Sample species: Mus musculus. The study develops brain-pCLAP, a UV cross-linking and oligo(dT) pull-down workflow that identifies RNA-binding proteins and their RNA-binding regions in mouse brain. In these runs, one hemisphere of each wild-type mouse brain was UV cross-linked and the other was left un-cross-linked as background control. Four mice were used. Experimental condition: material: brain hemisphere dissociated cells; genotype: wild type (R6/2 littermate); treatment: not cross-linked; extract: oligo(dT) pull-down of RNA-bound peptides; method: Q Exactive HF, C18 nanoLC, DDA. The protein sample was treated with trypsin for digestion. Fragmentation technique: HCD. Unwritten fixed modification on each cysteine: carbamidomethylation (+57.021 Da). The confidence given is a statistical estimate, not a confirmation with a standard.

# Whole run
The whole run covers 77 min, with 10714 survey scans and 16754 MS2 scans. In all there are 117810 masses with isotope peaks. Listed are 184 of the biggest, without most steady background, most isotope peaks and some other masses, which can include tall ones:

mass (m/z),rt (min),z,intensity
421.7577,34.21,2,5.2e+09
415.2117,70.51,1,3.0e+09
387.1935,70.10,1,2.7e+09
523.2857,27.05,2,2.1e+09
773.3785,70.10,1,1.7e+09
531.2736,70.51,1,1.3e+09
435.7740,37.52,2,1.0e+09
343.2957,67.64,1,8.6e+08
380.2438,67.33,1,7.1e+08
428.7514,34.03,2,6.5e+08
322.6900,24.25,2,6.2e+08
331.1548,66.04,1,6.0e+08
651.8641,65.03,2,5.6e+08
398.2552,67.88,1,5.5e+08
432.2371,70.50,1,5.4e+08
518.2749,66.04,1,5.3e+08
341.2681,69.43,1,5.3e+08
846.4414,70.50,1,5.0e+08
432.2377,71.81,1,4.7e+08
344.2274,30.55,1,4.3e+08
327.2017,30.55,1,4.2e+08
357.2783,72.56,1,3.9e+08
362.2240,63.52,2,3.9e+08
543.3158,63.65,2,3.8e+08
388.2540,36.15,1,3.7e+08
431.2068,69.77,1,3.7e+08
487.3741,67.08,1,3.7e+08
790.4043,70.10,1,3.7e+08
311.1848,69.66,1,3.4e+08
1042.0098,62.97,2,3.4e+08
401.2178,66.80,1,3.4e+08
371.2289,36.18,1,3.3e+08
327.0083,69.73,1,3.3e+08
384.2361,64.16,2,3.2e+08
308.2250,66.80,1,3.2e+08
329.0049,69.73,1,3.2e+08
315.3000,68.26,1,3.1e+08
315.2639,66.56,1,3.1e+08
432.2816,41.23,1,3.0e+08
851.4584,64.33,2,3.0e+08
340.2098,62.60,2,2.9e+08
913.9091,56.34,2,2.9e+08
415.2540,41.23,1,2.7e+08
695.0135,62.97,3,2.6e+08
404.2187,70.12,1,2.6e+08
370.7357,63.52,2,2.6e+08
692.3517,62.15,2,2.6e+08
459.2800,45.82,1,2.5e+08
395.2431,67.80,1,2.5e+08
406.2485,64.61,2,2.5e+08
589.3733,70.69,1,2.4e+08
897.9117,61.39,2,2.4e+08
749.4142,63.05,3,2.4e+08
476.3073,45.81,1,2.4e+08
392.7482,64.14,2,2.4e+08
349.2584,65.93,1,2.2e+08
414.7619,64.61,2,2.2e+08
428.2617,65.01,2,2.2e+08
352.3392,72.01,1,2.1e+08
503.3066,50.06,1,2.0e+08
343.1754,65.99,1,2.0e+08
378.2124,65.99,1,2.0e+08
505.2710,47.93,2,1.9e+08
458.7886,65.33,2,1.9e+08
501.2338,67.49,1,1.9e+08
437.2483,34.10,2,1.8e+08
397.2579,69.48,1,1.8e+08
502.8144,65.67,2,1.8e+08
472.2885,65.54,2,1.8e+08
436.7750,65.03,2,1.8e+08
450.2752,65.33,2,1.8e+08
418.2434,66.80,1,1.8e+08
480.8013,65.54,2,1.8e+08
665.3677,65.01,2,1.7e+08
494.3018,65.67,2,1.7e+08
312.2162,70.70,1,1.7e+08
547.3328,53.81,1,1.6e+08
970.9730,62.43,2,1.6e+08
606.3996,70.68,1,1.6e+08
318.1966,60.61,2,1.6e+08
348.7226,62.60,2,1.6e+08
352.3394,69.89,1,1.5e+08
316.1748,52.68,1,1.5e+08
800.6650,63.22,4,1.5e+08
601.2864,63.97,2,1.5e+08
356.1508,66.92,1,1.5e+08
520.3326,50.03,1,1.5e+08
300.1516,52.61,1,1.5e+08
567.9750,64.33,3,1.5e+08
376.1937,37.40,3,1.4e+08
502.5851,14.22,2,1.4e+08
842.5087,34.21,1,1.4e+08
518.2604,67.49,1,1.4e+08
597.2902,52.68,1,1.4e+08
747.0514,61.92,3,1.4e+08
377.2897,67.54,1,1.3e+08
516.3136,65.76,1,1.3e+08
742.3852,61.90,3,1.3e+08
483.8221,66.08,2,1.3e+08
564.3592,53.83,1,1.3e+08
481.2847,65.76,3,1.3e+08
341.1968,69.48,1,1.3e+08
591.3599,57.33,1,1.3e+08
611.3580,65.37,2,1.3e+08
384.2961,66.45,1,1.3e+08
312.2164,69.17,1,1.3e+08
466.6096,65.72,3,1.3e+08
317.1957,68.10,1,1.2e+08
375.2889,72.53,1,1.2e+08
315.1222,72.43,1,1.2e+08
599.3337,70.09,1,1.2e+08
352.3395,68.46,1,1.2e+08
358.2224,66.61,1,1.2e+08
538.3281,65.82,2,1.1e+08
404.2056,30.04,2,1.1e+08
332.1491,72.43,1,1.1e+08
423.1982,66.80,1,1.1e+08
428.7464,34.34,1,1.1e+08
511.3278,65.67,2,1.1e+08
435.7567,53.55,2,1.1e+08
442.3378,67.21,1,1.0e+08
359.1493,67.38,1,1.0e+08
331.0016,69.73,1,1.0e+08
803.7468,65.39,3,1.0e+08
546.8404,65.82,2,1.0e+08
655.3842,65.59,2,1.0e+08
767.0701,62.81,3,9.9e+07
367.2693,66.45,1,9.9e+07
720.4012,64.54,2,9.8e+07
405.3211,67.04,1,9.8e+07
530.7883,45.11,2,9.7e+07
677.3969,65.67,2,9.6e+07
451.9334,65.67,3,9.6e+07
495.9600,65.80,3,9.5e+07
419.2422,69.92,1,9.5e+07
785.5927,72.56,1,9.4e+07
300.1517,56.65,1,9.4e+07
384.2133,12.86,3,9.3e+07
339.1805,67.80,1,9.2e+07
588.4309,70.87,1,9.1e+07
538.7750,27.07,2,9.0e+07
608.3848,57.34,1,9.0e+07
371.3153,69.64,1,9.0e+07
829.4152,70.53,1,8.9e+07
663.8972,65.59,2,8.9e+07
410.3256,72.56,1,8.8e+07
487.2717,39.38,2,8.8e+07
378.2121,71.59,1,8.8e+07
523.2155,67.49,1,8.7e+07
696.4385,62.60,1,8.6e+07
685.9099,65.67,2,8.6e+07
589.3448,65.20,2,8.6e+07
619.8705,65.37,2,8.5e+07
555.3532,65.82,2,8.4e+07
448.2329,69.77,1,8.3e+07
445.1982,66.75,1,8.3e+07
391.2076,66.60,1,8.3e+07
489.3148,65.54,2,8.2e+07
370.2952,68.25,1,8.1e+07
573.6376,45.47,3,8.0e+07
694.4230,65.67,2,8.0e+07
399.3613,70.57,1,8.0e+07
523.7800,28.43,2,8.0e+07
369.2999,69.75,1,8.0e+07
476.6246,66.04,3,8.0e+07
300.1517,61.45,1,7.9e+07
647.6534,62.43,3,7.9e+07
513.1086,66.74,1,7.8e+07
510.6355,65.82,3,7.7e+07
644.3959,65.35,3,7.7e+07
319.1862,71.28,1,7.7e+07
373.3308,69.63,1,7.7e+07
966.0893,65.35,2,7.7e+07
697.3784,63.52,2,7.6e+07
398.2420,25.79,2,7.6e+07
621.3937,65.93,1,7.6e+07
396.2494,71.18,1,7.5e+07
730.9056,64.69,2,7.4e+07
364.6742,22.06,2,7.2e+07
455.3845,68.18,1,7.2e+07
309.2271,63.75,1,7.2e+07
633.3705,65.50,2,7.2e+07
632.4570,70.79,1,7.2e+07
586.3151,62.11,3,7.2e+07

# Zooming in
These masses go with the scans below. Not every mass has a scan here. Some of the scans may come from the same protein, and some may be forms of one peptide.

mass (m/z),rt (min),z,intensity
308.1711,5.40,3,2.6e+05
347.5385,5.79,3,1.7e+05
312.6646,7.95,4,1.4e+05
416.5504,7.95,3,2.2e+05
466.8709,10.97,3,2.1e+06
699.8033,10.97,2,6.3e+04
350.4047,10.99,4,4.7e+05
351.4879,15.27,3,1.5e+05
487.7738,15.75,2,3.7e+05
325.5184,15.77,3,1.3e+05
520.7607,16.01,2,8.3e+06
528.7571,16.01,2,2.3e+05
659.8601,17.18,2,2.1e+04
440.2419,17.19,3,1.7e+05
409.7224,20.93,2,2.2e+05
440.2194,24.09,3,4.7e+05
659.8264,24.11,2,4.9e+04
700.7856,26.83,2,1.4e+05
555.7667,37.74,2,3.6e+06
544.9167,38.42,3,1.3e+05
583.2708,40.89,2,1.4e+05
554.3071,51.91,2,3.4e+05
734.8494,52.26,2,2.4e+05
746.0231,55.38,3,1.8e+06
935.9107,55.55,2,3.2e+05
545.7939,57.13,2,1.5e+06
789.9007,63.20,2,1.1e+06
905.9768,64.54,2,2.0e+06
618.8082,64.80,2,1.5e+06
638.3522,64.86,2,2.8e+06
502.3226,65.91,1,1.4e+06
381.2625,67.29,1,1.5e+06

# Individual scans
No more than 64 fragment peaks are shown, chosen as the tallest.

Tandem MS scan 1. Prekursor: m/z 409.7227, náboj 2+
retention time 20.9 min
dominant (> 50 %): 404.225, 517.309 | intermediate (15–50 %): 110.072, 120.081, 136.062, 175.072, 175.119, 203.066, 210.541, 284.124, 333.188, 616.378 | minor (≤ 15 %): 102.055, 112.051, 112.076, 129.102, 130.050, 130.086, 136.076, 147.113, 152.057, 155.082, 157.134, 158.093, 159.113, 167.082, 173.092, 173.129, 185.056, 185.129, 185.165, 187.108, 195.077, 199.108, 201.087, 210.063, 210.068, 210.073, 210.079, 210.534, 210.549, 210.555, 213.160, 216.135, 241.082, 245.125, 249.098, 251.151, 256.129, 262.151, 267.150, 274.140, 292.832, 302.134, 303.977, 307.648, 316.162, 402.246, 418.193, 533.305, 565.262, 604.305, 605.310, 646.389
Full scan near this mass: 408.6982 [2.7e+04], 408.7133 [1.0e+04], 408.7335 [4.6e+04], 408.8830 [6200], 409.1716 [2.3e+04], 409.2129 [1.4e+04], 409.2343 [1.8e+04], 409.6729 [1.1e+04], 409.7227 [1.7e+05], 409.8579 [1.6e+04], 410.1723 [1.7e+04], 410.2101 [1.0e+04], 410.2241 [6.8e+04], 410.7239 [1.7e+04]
Ranking:
1. DSVLAASR, 99%
From: Inositol 1,4,5-trisphosphate-gated calcium channel ITPR1 (Itpr1, P11881)
Peak annotations: {"internal-LA-CO": 157.13, "y1-NH3": 158.09, "internal-SV-CO": 159.11, "a2": 175.07, "y1": 175.12, "b2-H2O": 185.06, "internal-LA": 185.13, "internal-VL-CO": 185.17, "internal-SV": 187.11, "b2": 203.07, "internal-VL": 213.16, "y2-NH3": 245.13, "y2": 262.15, "a3": 274.14, "b3-H2O": 284.12, "b3": 302.13, "y3-NH3": 316.16, "y3": 333.19, "y4": 404.23, "y5": 517.31, "y6": 616.38}

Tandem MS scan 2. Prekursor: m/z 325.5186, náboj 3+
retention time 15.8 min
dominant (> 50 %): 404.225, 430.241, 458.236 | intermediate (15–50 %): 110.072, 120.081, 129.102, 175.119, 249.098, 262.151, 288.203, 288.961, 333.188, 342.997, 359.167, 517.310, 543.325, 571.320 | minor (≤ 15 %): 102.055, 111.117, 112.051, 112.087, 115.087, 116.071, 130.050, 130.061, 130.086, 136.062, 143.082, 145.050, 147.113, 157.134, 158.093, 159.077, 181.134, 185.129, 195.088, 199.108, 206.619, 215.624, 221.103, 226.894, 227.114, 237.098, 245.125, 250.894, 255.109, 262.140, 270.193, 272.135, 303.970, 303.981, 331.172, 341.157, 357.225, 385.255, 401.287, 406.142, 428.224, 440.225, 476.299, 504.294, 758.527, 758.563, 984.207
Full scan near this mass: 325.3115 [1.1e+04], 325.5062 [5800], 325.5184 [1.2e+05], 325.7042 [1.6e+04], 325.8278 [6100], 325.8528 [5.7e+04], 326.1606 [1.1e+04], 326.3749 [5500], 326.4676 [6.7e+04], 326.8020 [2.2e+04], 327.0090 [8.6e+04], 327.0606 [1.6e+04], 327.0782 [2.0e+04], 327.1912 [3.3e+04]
Against scan 1, the neutral mass is about 156.10 Da heavier. Shared peaks include scan 1's y1, y2, y3, y4 and y5. Moved by the same mass: scan 1's b2 to 359.17 (b3 here), b3 to 458.24 (b4 here).
Ranking:
1. RDSVLAASR, 99%
From: Inositol 1,4,5-trisphosphate-gated calcium channel ITPR1 (Itpr1, P11881)
Peak annotations: {"R-NH3 immonium": 112.09, "internal-AA-CO": 115.09, "internal-AA": 143.08, "internal-LA-CO": 157.13, "y1-NH3": 158.09, "internal-AS": 159.08, "y1": 175.12, "internal-LA": 185.13, "y2-NH3": 245.13, "b2-NH3": 255.11, "y2": 262.15, "b2": 272.14, "a3": 331.17, "y3": 333.19, "b3-H2O": 341.16, "b3": 359.17, "y4": 404.23, "a4": 430.24, "b4-H2O": 440.23, "b4": 458.24, "y5": 517.31, "a5": 543.33, "b5": 571.32}

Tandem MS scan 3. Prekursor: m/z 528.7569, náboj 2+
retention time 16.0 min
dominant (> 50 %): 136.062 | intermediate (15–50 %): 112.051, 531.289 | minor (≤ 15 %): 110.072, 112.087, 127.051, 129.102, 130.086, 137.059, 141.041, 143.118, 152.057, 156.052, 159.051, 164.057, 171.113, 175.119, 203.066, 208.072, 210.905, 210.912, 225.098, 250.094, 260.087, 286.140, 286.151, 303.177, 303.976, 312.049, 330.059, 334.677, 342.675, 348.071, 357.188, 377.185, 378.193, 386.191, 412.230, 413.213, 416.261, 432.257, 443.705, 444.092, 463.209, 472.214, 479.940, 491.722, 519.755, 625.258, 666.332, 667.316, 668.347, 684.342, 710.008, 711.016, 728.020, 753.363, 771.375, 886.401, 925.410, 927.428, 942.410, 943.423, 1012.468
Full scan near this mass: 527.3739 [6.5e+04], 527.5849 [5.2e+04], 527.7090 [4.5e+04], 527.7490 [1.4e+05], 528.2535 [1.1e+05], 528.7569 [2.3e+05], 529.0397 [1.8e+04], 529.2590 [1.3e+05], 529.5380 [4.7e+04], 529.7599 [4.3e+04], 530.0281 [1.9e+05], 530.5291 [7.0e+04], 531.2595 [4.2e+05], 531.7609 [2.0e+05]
Ranking:
1. LGDSH(ox)DLQR, 75%
2. something unlisted, 25%
From: Spectrin alpha chain, non-erythrocytic 1 (Sptan1, P16546), if the peptide is right
Peak annotations: {"H immonium": 110.07, "R-NH3 immonium": 112.09, "a2": 143.12, "b2": 171.11, "y1": 175.12, "internal-GDS": 260.09, "b3": 286.14, "y2-NH3": 286.15, "y2": 303.18, "y5++": 342.68, "y6-H2O++": 377.19, "y6++": 386.19, "y3": 416.26, "y7++": 443.71, "y8-H2O++": 463.21, "y8++": 472.21, "parent-H2O++": 519.76, "y4": 531.29, "y5-H2O": 666.33, "y5-NH3": 667.32, "y5": 684.34, "y6-H2O": 753.36, "y6": 771.38, "y7": 886.40, "y8-H2O": 925.41, "y8": 943.42}

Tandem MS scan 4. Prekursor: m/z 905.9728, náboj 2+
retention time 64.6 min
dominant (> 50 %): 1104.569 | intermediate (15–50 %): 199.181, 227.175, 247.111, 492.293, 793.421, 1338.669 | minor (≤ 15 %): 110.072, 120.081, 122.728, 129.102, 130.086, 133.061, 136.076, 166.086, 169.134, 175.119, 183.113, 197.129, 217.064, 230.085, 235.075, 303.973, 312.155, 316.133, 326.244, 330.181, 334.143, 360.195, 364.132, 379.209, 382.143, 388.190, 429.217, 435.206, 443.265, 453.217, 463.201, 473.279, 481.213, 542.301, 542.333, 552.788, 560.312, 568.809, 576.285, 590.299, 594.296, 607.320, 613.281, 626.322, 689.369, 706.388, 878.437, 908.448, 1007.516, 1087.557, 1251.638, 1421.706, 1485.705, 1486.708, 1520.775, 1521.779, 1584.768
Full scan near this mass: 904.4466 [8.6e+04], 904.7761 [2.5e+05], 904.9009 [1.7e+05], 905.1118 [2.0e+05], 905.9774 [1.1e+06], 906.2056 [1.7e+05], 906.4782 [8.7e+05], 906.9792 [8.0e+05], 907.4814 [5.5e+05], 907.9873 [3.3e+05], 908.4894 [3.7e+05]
Ranking:
1. IIVM(ox)SFPVDSVDIGFR, 99%
From: Auxilin (Dnajc6, Q80TZ3)
Peak annotations: {"F immonium": 120.08, "internal-PV-CO": 169.13, "y1": 175.12, "internal-PV": 197.13, "a2": 199.18, "internal-M(ox)S-H2O": 217.06, "b2": 227.18, "internal-M(ox)S": 235.08, "internal-VM(ox)": 247.11, "internal-PVD": 312.16, "internal-VM(ox)S-H2O": 316.13, "b3": 326.24, "internal-VM(ox)S": 334.14, "internal-IVM(ox)": 360.20, "internal-M(ox)SF-H2O": 364.13, "y3": 379.21, "internal-M(ox)SF": 382.14, "b4": 473.28, "internal-VM(ox)SF": 481.21, "y4": 492.29, "b5-H2O": 542.30, "y10++": 552.79, "b5": 560.31, "y5-NH3": 590.30, "y5": 607.32, "internal-PVDSVD": 613.28, "y11++": 626.32, "b6-H2O": 689.37, "y6": 706.39, "y7": 793.42, "y8": 908.45, "y9": 1007.52, "b10-H2O": 1087.56, "y10": 1104.57, "y11": 1251.64, "y12": 1338.67, "y13-CH4SO": 1421.71, "y13": 1485.71, "y13 isotope": 1486.71, "y14-CH4SO": 1520.78, "y14-CH4SO isotope": 1521.78, "y14": 1584.77}

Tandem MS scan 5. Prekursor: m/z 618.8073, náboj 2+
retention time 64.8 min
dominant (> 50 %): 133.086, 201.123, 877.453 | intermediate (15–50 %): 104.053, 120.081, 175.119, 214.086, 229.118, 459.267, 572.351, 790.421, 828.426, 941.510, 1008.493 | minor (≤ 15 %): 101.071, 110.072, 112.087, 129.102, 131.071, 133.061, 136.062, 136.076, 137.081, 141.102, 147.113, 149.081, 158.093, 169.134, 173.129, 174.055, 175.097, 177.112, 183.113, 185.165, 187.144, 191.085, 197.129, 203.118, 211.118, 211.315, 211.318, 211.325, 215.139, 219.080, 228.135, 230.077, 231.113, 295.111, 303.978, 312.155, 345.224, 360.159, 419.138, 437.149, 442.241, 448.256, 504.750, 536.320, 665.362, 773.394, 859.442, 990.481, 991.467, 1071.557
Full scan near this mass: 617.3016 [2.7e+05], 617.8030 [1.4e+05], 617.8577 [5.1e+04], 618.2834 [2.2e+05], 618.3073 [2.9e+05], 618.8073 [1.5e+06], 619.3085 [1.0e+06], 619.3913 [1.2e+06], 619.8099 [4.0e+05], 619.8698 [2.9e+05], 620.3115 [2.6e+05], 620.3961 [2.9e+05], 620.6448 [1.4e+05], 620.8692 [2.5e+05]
Ranking:
1. DLMSW(diox)INGIR, 90%
From: Spectrin alpha chain, non-erythrocytic 1 (Sptan1, P16546)
Peak annotations: {"M immonium": 104.05, "R-NH3 immonium": 112.09, "y1-NH3": 158.09, "y1": 175.12, "internal-MS-CO": 191.09, "a2": 201.12, "internal-MS": 219.08, "internal-IN": 228.14, "b2": 229.12, "y3": 345.22, "b3": 360.16, "internal-MSW(diox)-H2O": 419.14, "internal-MSW(diox)": 437.15, "y4-NH3": 442.24, "y4": 459.27, "y8++": 504.75, "y5": 572.35, "y6-NH3": 773.39, "y6": 790.42, "y7-H2O": 859.44, "y7": 877.45, "y8-H2O": 990.48, "y8-NH3": 991.47, "y8": 1008.49}

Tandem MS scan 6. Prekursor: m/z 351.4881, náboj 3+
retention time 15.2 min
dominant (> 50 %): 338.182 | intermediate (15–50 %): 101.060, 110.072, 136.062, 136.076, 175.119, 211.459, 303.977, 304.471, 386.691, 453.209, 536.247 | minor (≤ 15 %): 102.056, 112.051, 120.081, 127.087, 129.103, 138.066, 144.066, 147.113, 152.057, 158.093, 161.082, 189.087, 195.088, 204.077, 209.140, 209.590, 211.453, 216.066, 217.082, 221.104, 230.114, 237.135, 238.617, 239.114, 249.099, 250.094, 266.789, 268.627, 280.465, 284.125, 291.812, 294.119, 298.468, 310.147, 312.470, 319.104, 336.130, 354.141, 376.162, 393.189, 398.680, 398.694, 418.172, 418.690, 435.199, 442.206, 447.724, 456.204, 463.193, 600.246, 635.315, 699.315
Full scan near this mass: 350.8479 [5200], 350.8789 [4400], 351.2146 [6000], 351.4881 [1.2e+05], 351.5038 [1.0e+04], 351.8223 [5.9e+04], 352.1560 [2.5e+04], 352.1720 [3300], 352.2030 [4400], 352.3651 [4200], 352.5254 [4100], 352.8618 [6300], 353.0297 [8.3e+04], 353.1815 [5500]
Ranking:
1. DTHVM(ox)DYR, 99%
From: Proteasome activator complex subunit 2 (Psme2, P97372)
Peak annotations: {"H immonium": 110.07, "Y immonium": 136.08, "y1-NH3": 158.09, "y2-NH3++": 161.08, "y1": 175.12, "a2": 189.09, "internal-HV-CO": 209.14, "b2": 217.08, "internal-TH-H2O": 221.10, "internal-HV": 237.14, "internal-TH": 239.11, "b3-H2O": 336.13, "y2": 338.18, "b3": 354.14, "y6-CH4SO++": 386.69, "y6++": 418.69, "b4-H2O": 435.20, "b4": 453.21, "y4-CH4SO": 536.25, "b5": 600.25, "y5-CH4SO": 635.32, "y5": 699.32}

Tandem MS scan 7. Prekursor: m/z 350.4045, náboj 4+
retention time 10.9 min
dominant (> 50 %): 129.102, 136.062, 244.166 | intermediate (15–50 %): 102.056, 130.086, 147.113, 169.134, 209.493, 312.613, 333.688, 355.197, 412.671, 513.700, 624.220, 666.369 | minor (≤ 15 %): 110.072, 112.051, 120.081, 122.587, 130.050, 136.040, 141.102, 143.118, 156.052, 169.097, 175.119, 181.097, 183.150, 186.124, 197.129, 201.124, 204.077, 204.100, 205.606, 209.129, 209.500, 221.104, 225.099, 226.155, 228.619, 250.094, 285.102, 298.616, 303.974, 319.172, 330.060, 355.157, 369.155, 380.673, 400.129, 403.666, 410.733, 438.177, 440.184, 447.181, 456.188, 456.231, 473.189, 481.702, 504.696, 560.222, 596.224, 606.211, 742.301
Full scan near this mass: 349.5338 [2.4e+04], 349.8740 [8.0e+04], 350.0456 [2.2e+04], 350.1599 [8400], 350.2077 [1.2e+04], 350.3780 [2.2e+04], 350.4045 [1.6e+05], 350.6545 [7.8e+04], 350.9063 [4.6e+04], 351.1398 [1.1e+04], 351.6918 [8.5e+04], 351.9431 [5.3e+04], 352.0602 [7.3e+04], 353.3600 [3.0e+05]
Ranking:
1. M(ox)HDSHLSSDEPK, 99%
From: Excitatory amino acid transporter 2 (Slc1a2, P43006)
Peak annotations: {"E immonium": 102.06, "H immonium": 110.07, "y2++": 122.59, "y1-H2O": 129.10, "y1-NH3": 130.09, "y1": 147.11, "b2-CH4SO": 221.10, "y2-H2O": 226.16, "y2": 244.17, "b2": 285.10, "b5++": 312.61, "y3-H2O": 355.20, "b6++": 369.16, "b3": 400.13, "b7-H2O++": 403.67, "b7++": 412.67, "b8-H2O++": 447.18, "b8++": 456.19, "b9-H2O++": 504.70, "b9++": 513.70, "b5-CH4SO": 560.22, "a5": 596.22, "b5-H2O": 606.21, "b5": 624.22}

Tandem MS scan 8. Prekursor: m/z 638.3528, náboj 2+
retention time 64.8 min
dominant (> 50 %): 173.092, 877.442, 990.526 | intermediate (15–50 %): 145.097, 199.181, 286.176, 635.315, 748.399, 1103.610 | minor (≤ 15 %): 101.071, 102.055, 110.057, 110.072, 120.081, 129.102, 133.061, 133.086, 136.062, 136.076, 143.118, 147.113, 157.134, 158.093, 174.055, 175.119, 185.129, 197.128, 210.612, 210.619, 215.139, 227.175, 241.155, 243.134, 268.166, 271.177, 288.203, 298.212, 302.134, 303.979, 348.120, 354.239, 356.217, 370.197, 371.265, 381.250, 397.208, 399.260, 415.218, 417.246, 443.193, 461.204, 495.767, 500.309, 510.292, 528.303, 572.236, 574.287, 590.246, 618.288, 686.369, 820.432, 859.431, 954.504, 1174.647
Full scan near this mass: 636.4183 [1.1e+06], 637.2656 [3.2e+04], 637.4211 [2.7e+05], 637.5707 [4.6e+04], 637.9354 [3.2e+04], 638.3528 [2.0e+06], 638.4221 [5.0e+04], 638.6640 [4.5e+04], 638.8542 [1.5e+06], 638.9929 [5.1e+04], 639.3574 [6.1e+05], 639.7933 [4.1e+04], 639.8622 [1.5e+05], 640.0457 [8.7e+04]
Ranking:
1. TALLELW(diox)ELR, 90%
From: Spectrin alpha chain, non-erythrocytic 1 (Sptan1, P16546)
Peak annotations: {"E immonium": 102.06, "a2": 145.10, "internal-AL-CO": 157.13, "y1-NH3": 158.09, "b2": 173.09, "y1": 175.12, "internal-AL": 185.13, "internal-LL-CO": 199.18, "internal-LE-CO": 215.14, "internal-LL": 227.18, "internal-LE": 243.13, "b3-H2O": 268.17, "y2-NH3": 271.18, "b3": 286.18, "y2": 288.20, "internal-ALL": 298.21, "internal-W(diox)E": 348.12, "internal-LLE": 356.22, "a4": 371.27, "b4-H2O": 381.25, "b4": 399.26, "y3": 417.25, "internal-ELW(diox)-H2O": 443.19, "internal-ELW(diox)": 461.20, "y7++": 495.77, "a5": 500.31, "b5-H2O": 510.29, "b5": 528.30, "internal-LELW(diox)": 574.29, "internal-ELW(diox)E": 590.25, "y4-NH3": 618.29, "y4": 635.32, "y5": 748.40, "y6-H2O": 859.43, "y6": 877.44, "y7": 990.53, "y8": 1103.61, "y9": 1174.65}

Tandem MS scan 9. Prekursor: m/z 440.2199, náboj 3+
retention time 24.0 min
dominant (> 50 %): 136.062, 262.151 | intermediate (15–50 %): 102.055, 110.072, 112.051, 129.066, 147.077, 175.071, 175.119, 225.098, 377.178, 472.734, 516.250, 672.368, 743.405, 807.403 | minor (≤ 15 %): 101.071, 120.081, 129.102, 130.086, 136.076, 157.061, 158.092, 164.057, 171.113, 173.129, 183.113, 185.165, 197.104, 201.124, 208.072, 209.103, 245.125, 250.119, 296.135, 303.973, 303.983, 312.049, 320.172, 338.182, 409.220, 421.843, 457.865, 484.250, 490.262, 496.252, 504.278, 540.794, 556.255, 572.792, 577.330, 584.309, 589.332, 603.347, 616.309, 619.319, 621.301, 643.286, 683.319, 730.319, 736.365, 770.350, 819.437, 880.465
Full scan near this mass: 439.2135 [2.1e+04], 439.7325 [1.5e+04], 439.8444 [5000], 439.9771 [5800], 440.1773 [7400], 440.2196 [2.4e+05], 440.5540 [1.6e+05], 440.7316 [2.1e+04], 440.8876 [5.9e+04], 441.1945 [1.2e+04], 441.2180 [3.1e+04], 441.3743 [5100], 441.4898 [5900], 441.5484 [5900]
Ranking:
1. SSLSHAM(ox)VIDSR, 99%
From: Sorting and assembly machinery component 50 homolog (Samm50, Q8BGH2)
Peak annotations: {"H immonium": 110.07, "a2": 147.08, "b2-H2O": 157.06, "y1-NH3": 158.09, "internal-SL-CO": 173.13, "b2": 175.07, "y1": 175.12, "internal-SL-H2O": 183.11, "internal-SH-CO": 197.10, "internal-SL": 201.12, "internal-HA": 209.10, "internal-SH": 225.10, "y2-NH3": 245.13, "y2": 262.15, "internal-SHA": 296.14, "internal-LSH-H2O": 320.17, "internal-LSH": 338.18, "y3": 377.18, "internal-LSHA": 409.22, "y8++": 472.73, "y9-CH4SO++": 484.25, "y4": 490.26, "y9++": 516.25, "y10-CH4SO++": 540.79, "y10++": 572.79, "y11-CH4SO++": 584.31, "y5": 589.33, "y11++": 616.31, "y6-CH4SO": 672.37, "b7": 730.32, "y6": 736.37, "y7-CH4SO": 743.41, "y7": 807.40, "y8-CH4SO": 880.47}

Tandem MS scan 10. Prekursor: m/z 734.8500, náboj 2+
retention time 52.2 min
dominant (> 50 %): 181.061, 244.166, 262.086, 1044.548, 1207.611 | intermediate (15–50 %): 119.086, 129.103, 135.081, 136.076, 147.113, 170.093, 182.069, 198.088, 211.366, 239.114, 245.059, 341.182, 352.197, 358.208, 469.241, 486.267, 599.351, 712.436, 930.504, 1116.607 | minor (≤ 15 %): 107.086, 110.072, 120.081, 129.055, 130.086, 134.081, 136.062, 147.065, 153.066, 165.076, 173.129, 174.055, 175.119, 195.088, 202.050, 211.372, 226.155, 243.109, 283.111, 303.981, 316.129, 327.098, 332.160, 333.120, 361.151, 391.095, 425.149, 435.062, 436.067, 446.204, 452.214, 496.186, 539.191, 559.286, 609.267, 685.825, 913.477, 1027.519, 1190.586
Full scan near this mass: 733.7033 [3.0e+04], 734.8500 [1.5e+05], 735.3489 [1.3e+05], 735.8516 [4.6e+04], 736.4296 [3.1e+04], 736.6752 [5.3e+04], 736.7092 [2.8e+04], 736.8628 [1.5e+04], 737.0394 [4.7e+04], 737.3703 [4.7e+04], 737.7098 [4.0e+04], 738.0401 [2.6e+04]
Ranking:
1. NM(ox)YNW(diox)LLQNPK, 90%
From: Auxilin (Dnajc6, Q80TZ3)
Peak annotations: {"y1-H2O": 129.10, "y1-NH3": 130.09, "Y immonium": 136.08, "y1": 147.11, "b2-CH4SO": 198.09, "y2-H2O": 226.16, "internal-QN": 243.11, "y2": 244.17, "b2-NH3": 245.06, "b2": 262.09, "internal-W(diox)L": 332.16, "internal-NW(diox)": 333.12, "y3-NH3": 341.18, "y3": 358.21, "b3-CH4SO": 361.15, "b3": 425.15, "internal-NW(diox)L": 446.20, "y4-NH3": 469.24, "y4": 486.27, "internal-YNW(diox)": 496.19, "b4": 539.19, "internal-NW(diox)LL": 559.29, "y5": 599.35, "internal-YNW(diox)L": 609.27, "y6": 712.44, "y7-NH3": 913.48, "y7": 930.50, "y8-NH3": 1027.52, "y8": 1044.55, "y9-NH3": 1190.59, "y9": 1207.61}

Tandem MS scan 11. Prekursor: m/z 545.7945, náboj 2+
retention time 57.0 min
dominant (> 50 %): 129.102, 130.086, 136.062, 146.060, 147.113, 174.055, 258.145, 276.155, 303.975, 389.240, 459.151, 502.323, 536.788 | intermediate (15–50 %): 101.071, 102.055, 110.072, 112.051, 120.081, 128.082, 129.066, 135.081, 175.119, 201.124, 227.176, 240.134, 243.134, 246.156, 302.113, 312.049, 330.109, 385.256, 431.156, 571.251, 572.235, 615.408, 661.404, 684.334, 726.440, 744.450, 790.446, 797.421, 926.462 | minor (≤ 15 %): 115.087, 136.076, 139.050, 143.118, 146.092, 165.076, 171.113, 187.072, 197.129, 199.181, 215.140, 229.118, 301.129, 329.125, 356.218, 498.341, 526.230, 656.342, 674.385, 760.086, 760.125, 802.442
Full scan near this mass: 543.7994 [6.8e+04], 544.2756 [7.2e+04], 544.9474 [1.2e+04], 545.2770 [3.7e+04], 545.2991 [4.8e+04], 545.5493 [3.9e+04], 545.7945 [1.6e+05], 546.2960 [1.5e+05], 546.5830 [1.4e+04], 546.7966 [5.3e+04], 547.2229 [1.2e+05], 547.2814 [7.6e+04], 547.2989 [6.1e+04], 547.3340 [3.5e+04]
Ranking:
1. QW(diox)ELLLEK, 90%
From: Spectrin alpha chain, non-erythrocytic 1 (Sptan1, P16546)
Peak annotations: {"a1": 101.07, "E immonium": 102.06, "y1-H2O": 129.10, "y1-NH3": 130.09, "y1": 147.11, "internal-LL-CO": 199.18, "internal-EL-CO": 215.14, "internal-LL": 227.18, "internal-EL": 243.13, "y2-H2O": 258.15, "y2": 276.16, "b2-H2O": 329.13, "b2-NH3": 330.11, "internal-ELL": 356.22, "y3": 389.24, "b3-NH3": 459.15, "y4": 502.32, "parent-H2O++": 536.79, "b4-H2O": 571.25, "b4-NH3": 572.24, "y5": 615.41, "b5-H2O": 684.33, "y6-H2O": 726.44, "y6": 744.45, "b6-H2O": 797.42, "b7-H2O": 926.46}

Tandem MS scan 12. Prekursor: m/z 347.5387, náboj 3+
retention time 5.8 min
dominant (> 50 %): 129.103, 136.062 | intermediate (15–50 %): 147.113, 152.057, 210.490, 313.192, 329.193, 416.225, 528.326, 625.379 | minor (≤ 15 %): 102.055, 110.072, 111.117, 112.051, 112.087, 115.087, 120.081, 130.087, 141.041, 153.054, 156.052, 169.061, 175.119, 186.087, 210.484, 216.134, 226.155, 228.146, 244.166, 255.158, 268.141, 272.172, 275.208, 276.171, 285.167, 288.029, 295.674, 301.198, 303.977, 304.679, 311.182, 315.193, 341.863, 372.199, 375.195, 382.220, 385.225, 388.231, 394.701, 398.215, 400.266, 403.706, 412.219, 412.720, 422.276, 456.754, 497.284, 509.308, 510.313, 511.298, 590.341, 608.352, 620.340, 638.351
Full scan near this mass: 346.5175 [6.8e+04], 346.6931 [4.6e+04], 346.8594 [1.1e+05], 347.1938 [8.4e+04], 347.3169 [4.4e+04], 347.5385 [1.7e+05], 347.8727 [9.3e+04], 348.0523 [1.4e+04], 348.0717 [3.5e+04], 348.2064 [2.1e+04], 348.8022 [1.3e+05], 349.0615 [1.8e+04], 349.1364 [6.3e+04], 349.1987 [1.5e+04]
Ranking:
1. RATSPQRPK, 99%
From: Myelin-associated oligodendrocyte basic protein (Mobp, Q9D2P8)
Peak annotations: {"R-NH3 immonium": 112.09, "y1-H2O": 129.10, "y1-NH3": 130.09, "y1": 147.11, "y2-H2O": 226.16, "b2": 228.15, "y2": 244.17, "a3": 301.20, "y5-NH3++": 304.68, "b3-H2O": 311.18, "y5++": 313.19, "b3": 329.19, "parent-NH3+++": 341.86, "internal-PQR": 382.22, "a4": 388.23, "b4-H2O": 398.22, "y3": 400.27, "b4": 416.23, "y4-H2O": 510.31, "y4-NH3": 511.30, "y4": 528.33, "y5-NH3": 608.35, "y5": 625.38}

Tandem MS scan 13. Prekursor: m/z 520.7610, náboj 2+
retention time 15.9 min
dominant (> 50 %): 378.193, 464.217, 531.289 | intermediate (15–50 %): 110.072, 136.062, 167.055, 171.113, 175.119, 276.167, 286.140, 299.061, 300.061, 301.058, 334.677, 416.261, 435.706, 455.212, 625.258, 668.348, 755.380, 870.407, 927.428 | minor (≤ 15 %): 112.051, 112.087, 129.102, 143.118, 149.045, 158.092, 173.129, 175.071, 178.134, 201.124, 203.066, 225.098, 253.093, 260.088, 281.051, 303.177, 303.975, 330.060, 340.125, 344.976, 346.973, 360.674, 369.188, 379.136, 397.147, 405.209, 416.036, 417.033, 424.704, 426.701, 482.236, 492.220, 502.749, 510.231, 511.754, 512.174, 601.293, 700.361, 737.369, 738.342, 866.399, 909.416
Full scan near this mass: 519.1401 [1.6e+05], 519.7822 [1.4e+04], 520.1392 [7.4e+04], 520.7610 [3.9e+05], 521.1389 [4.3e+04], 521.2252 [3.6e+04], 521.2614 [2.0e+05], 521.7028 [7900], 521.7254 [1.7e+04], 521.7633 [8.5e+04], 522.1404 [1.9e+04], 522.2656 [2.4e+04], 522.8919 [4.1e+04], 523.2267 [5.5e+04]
Ranking:
1. LGDSHDLQR, 99%
From: Spectrin alpha chain, non-erythrocytic 1 (Sptan1, P16546)
Peak annotations: {"H immonium": 110.07, "R-NH3 immonium": 112.09, "a2": 143.12, "y1-NH3": 158.09, "b2": 171.11, "internal-DS-CO": 175.07, "y1": 175.12, "internal-DS": 203.07, "internal-SH": 225.10, "internal-HD": 253.09, "internal-GDS": 260.09, "b3": 286.14, "y2": 303.18, "y5++": 334.68, "internal-DSH": 340.13, "y6-H2O++": 369.19, "y6++": 378.19, "internal-GDSH": 397.15, "y3": 416.26, "y7-H2O++": 426.70, "y7++": 435.71, "y8-H2O++": 455.21, "y8++": 464.22, "a5": 482.24, "b5-H2O": 492.22, "b5": 510.23, "parent-H2O++": 511.75, "y4": 531.29, "b6": 625.26, "y5": 668.35, "y6-H2O": 737.37, "b7": 738.34, "y6": 755.38, "b8": 866.40, "y7": 870.41, "y8-H2O": 909.42, "y8": 927.43}

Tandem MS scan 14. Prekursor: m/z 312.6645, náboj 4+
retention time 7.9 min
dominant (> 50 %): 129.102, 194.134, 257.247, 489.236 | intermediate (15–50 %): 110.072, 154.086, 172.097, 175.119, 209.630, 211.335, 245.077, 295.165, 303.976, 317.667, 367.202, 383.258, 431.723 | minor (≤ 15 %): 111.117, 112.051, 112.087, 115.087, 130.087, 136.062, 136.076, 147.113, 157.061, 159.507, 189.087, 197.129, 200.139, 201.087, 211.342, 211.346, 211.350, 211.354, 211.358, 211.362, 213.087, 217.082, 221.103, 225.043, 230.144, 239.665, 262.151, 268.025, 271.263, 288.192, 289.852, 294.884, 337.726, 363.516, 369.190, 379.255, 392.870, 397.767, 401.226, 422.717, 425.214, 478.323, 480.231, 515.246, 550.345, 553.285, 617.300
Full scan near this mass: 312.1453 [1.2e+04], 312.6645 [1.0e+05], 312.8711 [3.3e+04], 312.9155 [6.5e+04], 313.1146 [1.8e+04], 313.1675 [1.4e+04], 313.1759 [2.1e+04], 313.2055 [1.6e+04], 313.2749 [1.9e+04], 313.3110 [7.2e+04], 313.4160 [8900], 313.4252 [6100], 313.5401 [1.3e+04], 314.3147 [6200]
Ranking:
1. AAKDEVSESRR, 99%
From: Neurofilament light polypeptide (Nefl, P08551)
Peak annotations: {"R-NH3 immonium": 112.09, "a2": 115.09, "y1": 175.12, "y3++": 209.63, "y5++": 317.67, "y6++": 367.20, "y9+++": 369.19, "y10+++": 392.87, "y3-NH3": 401.23, "y7-H2O++": 422.72, "y7++": 431.72, "y8-H2O++": 480.23, "y8++": 489.24, "b5": 515.25, "y9++": 553.29, "y5-NH3": 617.30}

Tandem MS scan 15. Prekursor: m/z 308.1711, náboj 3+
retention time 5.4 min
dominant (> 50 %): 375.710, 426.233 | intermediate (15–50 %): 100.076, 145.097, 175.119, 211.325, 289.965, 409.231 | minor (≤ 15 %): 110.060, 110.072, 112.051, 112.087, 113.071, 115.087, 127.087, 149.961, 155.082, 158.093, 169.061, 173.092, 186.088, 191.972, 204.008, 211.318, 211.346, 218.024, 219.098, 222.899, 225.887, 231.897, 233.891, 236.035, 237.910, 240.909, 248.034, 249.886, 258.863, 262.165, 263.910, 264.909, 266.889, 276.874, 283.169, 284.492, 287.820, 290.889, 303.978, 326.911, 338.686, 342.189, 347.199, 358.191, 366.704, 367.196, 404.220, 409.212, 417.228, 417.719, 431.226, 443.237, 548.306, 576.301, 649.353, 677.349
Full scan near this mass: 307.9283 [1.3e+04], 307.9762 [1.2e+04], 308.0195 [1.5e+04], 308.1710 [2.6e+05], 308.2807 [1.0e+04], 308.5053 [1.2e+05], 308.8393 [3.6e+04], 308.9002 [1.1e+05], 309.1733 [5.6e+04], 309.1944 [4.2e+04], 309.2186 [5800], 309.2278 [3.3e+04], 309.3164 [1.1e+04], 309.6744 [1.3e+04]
Ranking:
1. ATGQRPHR, 99%
From: Tryptophan--tRNA ligase, cytoplasmic (Wars1, P32921)
Peak annotations: {"H immonium": 110.07, "R-NH3 immonium": 112.09, "a2": 145.10, "b2-H2O": 155.08, "y1-NH3": 158.09, "b2": 173.09, "y1": 175.12, "internal-GQ": 186.09, "y4++": 283.17, "y7+++": 284.49, "y5-NH3++": 338.69, "internal-GQR": 342.19, "y5++": 347.20, "y6-NH3++": 367.20, "y6++": 375.71, "y3": 409.23, "y7-H2O++": 417.23, "y7-NH3++": 417.72, "y7++": 426.23, "internal-TGQR": 443.24, "y4-NH3": 548.31}

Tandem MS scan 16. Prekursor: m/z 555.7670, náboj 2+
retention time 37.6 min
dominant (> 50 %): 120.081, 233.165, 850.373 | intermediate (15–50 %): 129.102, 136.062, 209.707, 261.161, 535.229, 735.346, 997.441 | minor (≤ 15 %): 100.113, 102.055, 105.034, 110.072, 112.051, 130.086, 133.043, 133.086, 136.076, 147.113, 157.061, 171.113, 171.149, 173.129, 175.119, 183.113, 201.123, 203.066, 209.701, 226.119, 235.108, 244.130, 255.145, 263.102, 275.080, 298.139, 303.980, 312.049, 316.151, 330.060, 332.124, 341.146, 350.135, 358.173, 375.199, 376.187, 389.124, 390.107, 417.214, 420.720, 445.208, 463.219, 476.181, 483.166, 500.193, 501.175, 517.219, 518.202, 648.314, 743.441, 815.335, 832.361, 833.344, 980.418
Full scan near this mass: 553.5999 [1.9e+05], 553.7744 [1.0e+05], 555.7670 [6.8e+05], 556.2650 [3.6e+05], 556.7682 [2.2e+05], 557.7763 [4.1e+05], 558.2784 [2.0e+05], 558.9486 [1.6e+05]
Ranking:
1. LFDSICNNK, 99%
From: Guanine nucleotide-binding protein G(o) subunit alpha (Gnao1, P18872) (or a close relative)
Peak annotations: {"F immonium": 120.08, "y1-H2O": 129.10, "y1-NH3": 130.09, "C(cam) immonium": 133.04, "y1": 147.11, "internal-SI-CO": 173.13, "internal-SI-H2O": 183.11, "internal-SI": 201.12, "internal-DS": 203.07, "a2": 233.17, "internal-FD-CO": 235.11, "y2-NH3": 244.13, "b2": 261.16, "internal-FD": 263.10, "internal-CN": 275.08, "y5-NH3++": 316.15, "internal-FDS-H2O": 332.12, "internal-FDS": 350.14, "b3-H2O": 358.17, "y3": 375.20, "b3": 376.19, "internal-CNN": 389.12, "b4-H2O": 445.21, "b4": 463.22, "internal-DSIC": 476.18, "y4-H2O": 517.22, "y4-NH3": 518.20, "y4": 535.23, "y5": 648.31, "y6": 735.35, "b7-H2O": 832.36, "b7-NH3": 833.34, "b7": 850.37, "y8-NH3": 980.42, "y8": 997.44}

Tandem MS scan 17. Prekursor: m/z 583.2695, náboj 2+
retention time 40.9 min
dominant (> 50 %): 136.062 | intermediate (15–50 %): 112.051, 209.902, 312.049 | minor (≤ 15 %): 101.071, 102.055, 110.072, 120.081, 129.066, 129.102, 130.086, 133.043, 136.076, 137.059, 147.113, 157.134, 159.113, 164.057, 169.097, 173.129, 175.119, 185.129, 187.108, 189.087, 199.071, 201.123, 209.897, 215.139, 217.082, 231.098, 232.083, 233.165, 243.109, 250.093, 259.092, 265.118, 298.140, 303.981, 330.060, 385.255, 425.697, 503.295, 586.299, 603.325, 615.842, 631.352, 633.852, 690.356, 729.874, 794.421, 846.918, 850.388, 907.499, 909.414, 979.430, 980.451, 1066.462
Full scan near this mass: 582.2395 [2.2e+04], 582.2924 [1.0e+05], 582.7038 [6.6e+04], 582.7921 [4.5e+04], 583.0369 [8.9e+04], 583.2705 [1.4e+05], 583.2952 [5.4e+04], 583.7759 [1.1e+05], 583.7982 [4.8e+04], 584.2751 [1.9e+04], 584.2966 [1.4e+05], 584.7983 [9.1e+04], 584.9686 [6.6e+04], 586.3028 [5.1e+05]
Ranking:
1. VSECSW(diox)PIR, 90%
From: Auxilin (Dnajc6, Q80TZ3)
Peak annotations: {"E immonium": 102.06, "C(cam) immonium": 133.04, "a2": 159.11, "b2-H2O": 169.10, "y1": 175.12, "b2": 187.11, "b3-H2O": 298.14, "y3": 385.26, "y6++": 425.70, "y4-NH3": 586.30, "y4": 603.33, "y5": 690.36, "y6": 850.39, "y7": 979.43, "y8": 1066.46}

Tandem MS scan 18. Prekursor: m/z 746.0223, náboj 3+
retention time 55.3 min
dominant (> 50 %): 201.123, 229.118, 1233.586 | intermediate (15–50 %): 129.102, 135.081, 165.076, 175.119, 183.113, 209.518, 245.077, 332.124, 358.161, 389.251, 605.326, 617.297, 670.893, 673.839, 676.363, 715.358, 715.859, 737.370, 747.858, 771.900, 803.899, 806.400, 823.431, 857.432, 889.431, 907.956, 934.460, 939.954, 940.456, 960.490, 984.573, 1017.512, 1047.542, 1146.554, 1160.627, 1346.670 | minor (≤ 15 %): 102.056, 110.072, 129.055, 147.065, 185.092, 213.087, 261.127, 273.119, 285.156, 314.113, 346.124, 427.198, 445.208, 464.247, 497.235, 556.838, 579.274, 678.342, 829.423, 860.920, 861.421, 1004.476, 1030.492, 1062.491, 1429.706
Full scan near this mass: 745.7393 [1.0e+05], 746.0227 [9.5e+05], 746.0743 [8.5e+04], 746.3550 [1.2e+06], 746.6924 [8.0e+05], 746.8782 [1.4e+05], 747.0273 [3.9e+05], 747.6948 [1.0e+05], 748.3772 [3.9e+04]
Ranking:
1. LDETGNLM(ox)ISEGHFASETIR, 99%
From: Spectrin alpha chain, non-erythrocytic 1 (Sptan1, P16546)
Peak annotations: {"E immonium": 102.06, "H immonium": 110.07, "y1": 175.12, "a2": 201.12, "b2": 229.12, "internal-DE": 245.08, "internal-LM(ox)": 261.13, "internal-TGN": 273.12, "internal-GNL": 285.16, "internal-DET": 346.12, "b3": 358.16, "y3": 389.25, "y5": 605.33, "y11++": 617.30, "y12++": 673.84, "y6": 676.36, "y14-CH4SO++": 771.90, "y14++": 803.90, "y7-NH3": 806.40, "y7": 823.43, "y16-CH4SO++": 857.43, "y15++": 860.92, "y15++ isotope": 861.42, "y16++": 889.43, "y17-CH4SO++": 907.96, "y17++": 939.95, "y17++ isotope": 940.46, "y8": 960.49, "y18++": 1004.48, "y9": 1017.51, "y10": 1146.55, "y11": 1233.59, "y12": 1346.67, "y13-CH4SO": 1429.71}

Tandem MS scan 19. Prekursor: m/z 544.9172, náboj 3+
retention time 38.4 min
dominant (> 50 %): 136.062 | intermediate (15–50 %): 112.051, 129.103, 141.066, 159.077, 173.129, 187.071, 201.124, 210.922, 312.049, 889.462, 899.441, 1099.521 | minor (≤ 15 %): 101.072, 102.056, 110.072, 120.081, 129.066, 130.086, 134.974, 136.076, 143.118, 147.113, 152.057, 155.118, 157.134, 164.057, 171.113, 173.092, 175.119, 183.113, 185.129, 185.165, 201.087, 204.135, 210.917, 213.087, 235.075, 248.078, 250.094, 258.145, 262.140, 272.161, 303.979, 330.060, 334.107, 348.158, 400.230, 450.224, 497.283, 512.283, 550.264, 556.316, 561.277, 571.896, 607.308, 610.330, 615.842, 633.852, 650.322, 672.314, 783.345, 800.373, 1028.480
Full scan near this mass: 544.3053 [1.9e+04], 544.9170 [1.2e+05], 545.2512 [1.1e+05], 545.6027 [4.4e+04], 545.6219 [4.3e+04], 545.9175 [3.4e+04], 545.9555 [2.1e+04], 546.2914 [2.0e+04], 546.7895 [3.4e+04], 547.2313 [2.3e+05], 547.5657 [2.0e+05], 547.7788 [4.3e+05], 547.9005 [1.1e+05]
Ranking:
1. GEM(ox)SLAEVQCHLDK, 99%
From: Inositol 1,4,5-trisphosphate-gated calcium channel ITPR1 (Itpr1, P11881)
Peak annotations: {"Q immonium": 101.07, "E immonium": 102.06, "H immonium": 110.07, "y1-H2O": 129.10, "y1-NH3": 130.09, "y1": 147.11, "a2": 159.08, "b2": 187.07, "y2": 262.14, "internal-SLA": 272.16, "b3": 334.11, "internal-M(ox)SL": 348.16, "y7++": 450.22, "y4": 512.28, "y9++": 550.26, "y11++": 650.32, "y5": 672.31, "y6-NH3": 783.35, "y6": 800.37, "y7": 899.44, "y8": 1028.48, "y9": 1099.52}

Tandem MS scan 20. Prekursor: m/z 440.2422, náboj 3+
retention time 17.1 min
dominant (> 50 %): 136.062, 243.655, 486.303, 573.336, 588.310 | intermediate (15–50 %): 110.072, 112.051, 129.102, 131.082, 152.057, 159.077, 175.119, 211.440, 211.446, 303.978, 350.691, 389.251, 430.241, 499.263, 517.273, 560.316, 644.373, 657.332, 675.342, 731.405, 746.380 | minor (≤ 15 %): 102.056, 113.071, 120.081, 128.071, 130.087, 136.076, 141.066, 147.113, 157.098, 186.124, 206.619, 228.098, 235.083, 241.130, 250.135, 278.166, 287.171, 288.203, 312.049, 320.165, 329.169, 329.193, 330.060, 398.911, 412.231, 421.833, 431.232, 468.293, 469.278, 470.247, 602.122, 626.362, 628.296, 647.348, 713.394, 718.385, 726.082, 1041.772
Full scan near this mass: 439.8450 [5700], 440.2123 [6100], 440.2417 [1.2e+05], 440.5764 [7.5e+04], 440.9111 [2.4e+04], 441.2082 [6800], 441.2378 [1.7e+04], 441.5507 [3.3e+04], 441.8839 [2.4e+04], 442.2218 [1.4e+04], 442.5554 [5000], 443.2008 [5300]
Ranking:
1. RTATSASASPTLR, 99%
From: Auxilin (Dnajc6, Q80TZ3)
Peak annotations: {"internal-SA-CO": 131.08, "internal-SA-H2O": 141.07, "internal-SA": 159.08, "y1": 175.12, "y3-H2O++": 186.12, "b4-H2O++": 206.62, "b2-NH3": 241.13, "y4++": 243.66, "b5-H2O++": 250.14, "y5-H2O++": 278.17, "y5++": 287.17, "y2": 288.20, "b7-H2O++": 329.17, "b3": 329.19, "y3": 389.25, "b4-H2O": 412.23, "b4": 430.24, "y4-H2O": 468.29, "y4-NH3": 469.28, "y4": 486.30, "b5-H2O": 499.26, "b5": 517.27, "a6": 560.32, "y5": 573.34, "b6": 588.31, "y6-H2O": 626.36, "y6": 644.37, "a7": 647.35, "b7-H2O": 657.33, "b7": 675.34, "y7-H2O": 713.39, "a8": 718.39, "y7": 731.41, "b8": 746.38}

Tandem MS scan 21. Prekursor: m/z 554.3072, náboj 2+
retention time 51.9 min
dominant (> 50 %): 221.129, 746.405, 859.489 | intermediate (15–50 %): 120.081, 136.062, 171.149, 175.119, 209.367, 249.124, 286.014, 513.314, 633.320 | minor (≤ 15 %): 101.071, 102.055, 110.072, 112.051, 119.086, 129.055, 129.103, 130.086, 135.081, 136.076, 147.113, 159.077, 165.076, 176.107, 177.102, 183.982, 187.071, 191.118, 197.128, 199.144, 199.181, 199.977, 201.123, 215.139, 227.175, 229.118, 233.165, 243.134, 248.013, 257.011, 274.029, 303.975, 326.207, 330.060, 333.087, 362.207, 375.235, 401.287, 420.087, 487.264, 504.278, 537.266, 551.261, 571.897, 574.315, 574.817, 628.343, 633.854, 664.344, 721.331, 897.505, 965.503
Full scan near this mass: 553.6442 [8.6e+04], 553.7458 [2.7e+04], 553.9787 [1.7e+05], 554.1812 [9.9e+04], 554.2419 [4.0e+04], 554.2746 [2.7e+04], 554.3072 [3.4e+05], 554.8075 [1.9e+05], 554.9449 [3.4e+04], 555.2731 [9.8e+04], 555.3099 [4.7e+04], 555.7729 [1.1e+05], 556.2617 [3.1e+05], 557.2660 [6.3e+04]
Ranking:
1. TFIIEETVR, 99%
From: Voltage-gated potassium channel subunit beta-1 (Kcnab2, A0A571BEM7)
Peak annotations: {"E immonium": 102.06, "F immonium": 120.08, "y1": 175.12, "internal-II-CO": 199.18, "internal-TV": 201.12, "internal-IE-CO": 215.14, "a2": 221.13, "internal-II": 227.18, "internal-IE": 243.13, "b2": 249.12, "b3": 362.21, "y3": 375.24, "y4": 504.28, "y5": 633.32, "y6": 746.41, "y7": 859.49}

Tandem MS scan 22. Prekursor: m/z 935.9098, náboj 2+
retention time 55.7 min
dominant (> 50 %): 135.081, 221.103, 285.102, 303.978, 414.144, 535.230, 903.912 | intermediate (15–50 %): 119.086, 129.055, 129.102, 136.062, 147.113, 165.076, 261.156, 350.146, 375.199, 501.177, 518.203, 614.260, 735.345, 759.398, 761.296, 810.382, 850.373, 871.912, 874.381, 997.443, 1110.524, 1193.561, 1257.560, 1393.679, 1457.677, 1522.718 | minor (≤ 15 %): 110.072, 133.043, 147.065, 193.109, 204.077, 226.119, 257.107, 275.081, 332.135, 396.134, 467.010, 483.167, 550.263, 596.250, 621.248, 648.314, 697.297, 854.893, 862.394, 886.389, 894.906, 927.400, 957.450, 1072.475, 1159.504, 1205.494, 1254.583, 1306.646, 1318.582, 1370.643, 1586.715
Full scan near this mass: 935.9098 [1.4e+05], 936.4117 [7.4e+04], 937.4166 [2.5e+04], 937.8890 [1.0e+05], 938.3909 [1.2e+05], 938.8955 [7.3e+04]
Compared with scan 16, the neutral mass is about 760.29 Da heavier. Recurring here: scan 16's y1, y3, y4, y5, y6 and y8.
Ranking:
1. M(ox)HESLM(ox)LFDSICNNK, 99%
From: Guanine nucleotide-binding protein G(o) subunit alpha (Gnao1, P18872)
Peak annotations: {"H immonium": 110.07, "y1-H2O": 129.10, "C(cam) immonium": 133.04, "y1": 147.11, "b2-CH4SO": 221.10, "a2": 257.11, "y2": 261.16, "internal-CN": 275.08, "b2": 285.10, "b3-CH4SO": 350.15, "y3": 375.20, "b3-H2O": 396.13, "b3": 414.14, "b4-H2O": 483.17, "b4": 501.18, "y4-NH3": 518.20, "y4": 535.23, "b5-CH4SO": 550.26, "b5-H2O": 596.25, "b5": 614.26, "y5": 648.31, "b6-CH4SO": 697.30, "y6": 735.35, "b6": 761.30, "b7-CH4SO": 810.38, "y7": 850.37, "y14++": 862.39, "b7": 874.38, "parent-CH4SO++": 903.91, "parent-NH3++": 927.40, "b8-CH4SO": 957.45, "y8": 997.44, "b9-CH4SO": 1072.48, "y9": 1110.52, "b10-CH4SO": 1159.50, "y10-CH4SO": 1193.56, "b10-H2O": 1205.49, "y10": 1257.56, "y11-CH4SO": 1306.65, "b11-H2O": 1318.58, "y11": 1370.64, "y12-CH4SO": 1393.68, "y12": 1457.68, "y13-CH4SO": 1522.72, "y13": 1586.72}

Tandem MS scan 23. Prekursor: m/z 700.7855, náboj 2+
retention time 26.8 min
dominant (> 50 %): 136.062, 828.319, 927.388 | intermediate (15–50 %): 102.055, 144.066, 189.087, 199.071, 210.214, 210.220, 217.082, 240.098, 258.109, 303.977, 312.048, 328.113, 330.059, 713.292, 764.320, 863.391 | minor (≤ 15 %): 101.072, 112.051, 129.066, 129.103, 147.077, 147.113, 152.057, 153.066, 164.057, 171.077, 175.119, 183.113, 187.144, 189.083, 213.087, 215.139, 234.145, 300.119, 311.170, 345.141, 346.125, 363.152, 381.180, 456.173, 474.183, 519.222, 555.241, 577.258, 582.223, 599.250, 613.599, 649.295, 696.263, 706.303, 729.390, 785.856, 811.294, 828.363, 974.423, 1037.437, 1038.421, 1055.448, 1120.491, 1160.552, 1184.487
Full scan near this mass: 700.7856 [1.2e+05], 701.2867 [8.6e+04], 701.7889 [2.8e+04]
Ranking:
1. DTEQVDNW(diox)M(ox)SK, 90%
From: Spectrin alpha chain, non-erythrocytic 1 (Sptan1, P16546)
Peak annotations: {"Q immonium": 101.07, "E immonium": 102.06, "y1-H2O": 129.10, "y1": 147.11, "a2": 189.09, "b2-H2O": 199.07, "b2": 217.08, "y2": 234.15, "internal-EQ-H2O": 240.10, "internal-EQ": 258.11, "b3-H2O": 328.11, "b3": 346.13, "y3": 381.18, "b4-H2O": 456.17, "b4": 474.18, "y8-H2O++": 519.22, "b5-H2O": 555.24, "y4-NH3": 582.22, "y4": 599.25, "y5-CH4SO": 649.30, "y5-NH3": 696.26, "y5": 713.29, "y6-CH4SO": 764.32, "y6-NH3": 811.29, "y6": 828.32, "y7-CH4SO": 863.39, "y7": 927.39, "y8-H2O": 1037.44, "y8-NH3": 1038.42, "y8": 1055.45, "y9-CH4SO": 1120.49, "y9": 1184.49}

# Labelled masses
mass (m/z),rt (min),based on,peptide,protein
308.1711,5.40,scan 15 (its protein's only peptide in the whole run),ATGQRPHR,Wars1 (rests on one peptide)
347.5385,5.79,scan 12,RATSPQRPK,Mobp
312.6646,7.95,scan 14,AAKDEVSESRR,Nefl
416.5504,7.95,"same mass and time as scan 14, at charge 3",AAKDEVSESRR,Nefl
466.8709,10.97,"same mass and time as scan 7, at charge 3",M(ox)HDSHLSSDEPK,Slc1a2
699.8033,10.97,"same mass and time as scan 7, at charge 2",M(ox)HDSHLSSDEPK,Slc1a2
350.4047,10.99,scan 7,M(ox)HDSHLSSDEPK,Slc1a2
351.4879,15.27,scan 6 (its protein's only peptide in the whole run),DTHVM(ox)DYR,Psme2 (rests on one peptide)
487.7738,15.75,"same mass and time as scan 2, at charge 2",RDSVLAASR,Itpr1
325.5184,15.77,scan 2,RDSVLAASR,Itpr1
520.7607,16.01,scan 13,LGDSHDLQR,Sptan1
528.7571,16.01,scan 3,LGDSH(ox)DLQR (uncertain),"Sptan1, if the peptide is right"
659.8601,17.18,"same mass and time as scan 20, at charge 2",RTATSASASPTLR,Dnajc6
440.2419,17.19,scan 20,RTATSASASPTLR,Dnajc6
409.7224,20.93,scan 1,DSVLAASR,Itpr1
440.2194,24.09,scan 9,SSLSHAM(ox)VIDSR,Samm50
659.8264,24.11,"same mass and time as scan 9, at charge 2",SSLSHAM(ox)VIDSR,Samm50
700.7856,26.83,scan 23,DTEQVDNW(diox)M(ox)SK,Sptan1
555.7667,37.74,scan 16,LFDSICNNK,Gnao1 (or a close relative)
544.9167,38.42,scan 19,GEM(ox)SLAEVQCHLDK,Itpr1
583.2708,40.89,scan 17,VSECSW(diox)PIR,Dnajc6
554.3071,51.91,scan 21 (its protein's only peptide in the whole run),TFIIEETVR,Kcnab2 (rests on one peptide)
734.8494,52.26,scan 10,NM(ox)YNW(diox)LLQNPK,Dnajc6
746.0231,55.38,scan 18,LDETGNLM(ox)ISEGHFASETIR,Sptan1
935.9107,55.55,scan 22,M(ox)HESLM(ox)LFDSICNNK,Gnao1
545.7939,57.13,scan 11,QW(diox)ELLLEK,Sptan1
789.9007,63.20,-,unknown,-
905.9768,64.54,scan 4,IIVM(ox)SFPVDSVDIGFR,Dnajc6
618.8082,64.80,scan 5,DLMSW(diox)INGIR,Sptan1
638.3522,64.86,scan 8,TALLELW(diox)ELR,Sptan1
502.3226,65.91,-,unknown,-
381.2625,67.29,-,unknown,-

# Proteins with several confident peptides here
- Scans 1, 2 and 19: 3 peptides of Inositol 1,4,5-trisphosphate-gated calcium channel ITPR1 (Itpr1, P11881). These scans cover residues 1586-1594 and 1787-1800 of its 2749 residues.
- Scans 4, 10, 17 and 20: 4 peptides of Auxilin (Dnajc6, Q80TZ3). These scans cover residues 98-113, 150-158, 172-182 and 587-599 of its 938 residues.
- Scans 5, 8, 11, 13, 18 and 23: 6 peptides of Spectrin alpha chain, non-erythrocytic 1 (Sptan1, P16546). These scans cover residues 102-121, 130-137, 450-459, 475-485, 1335-1343 and 1350-1359 of its 2472 residues. Scan 3 may belong here too.
- Scans 16 and 22: 2 peptides of Guanine nucleotide-binding protein G(o) subunit alpha (Gnao1, P18872). These scans cover residues 244-258 of its 354 residues. 1 of the peptides could also come from a close relative.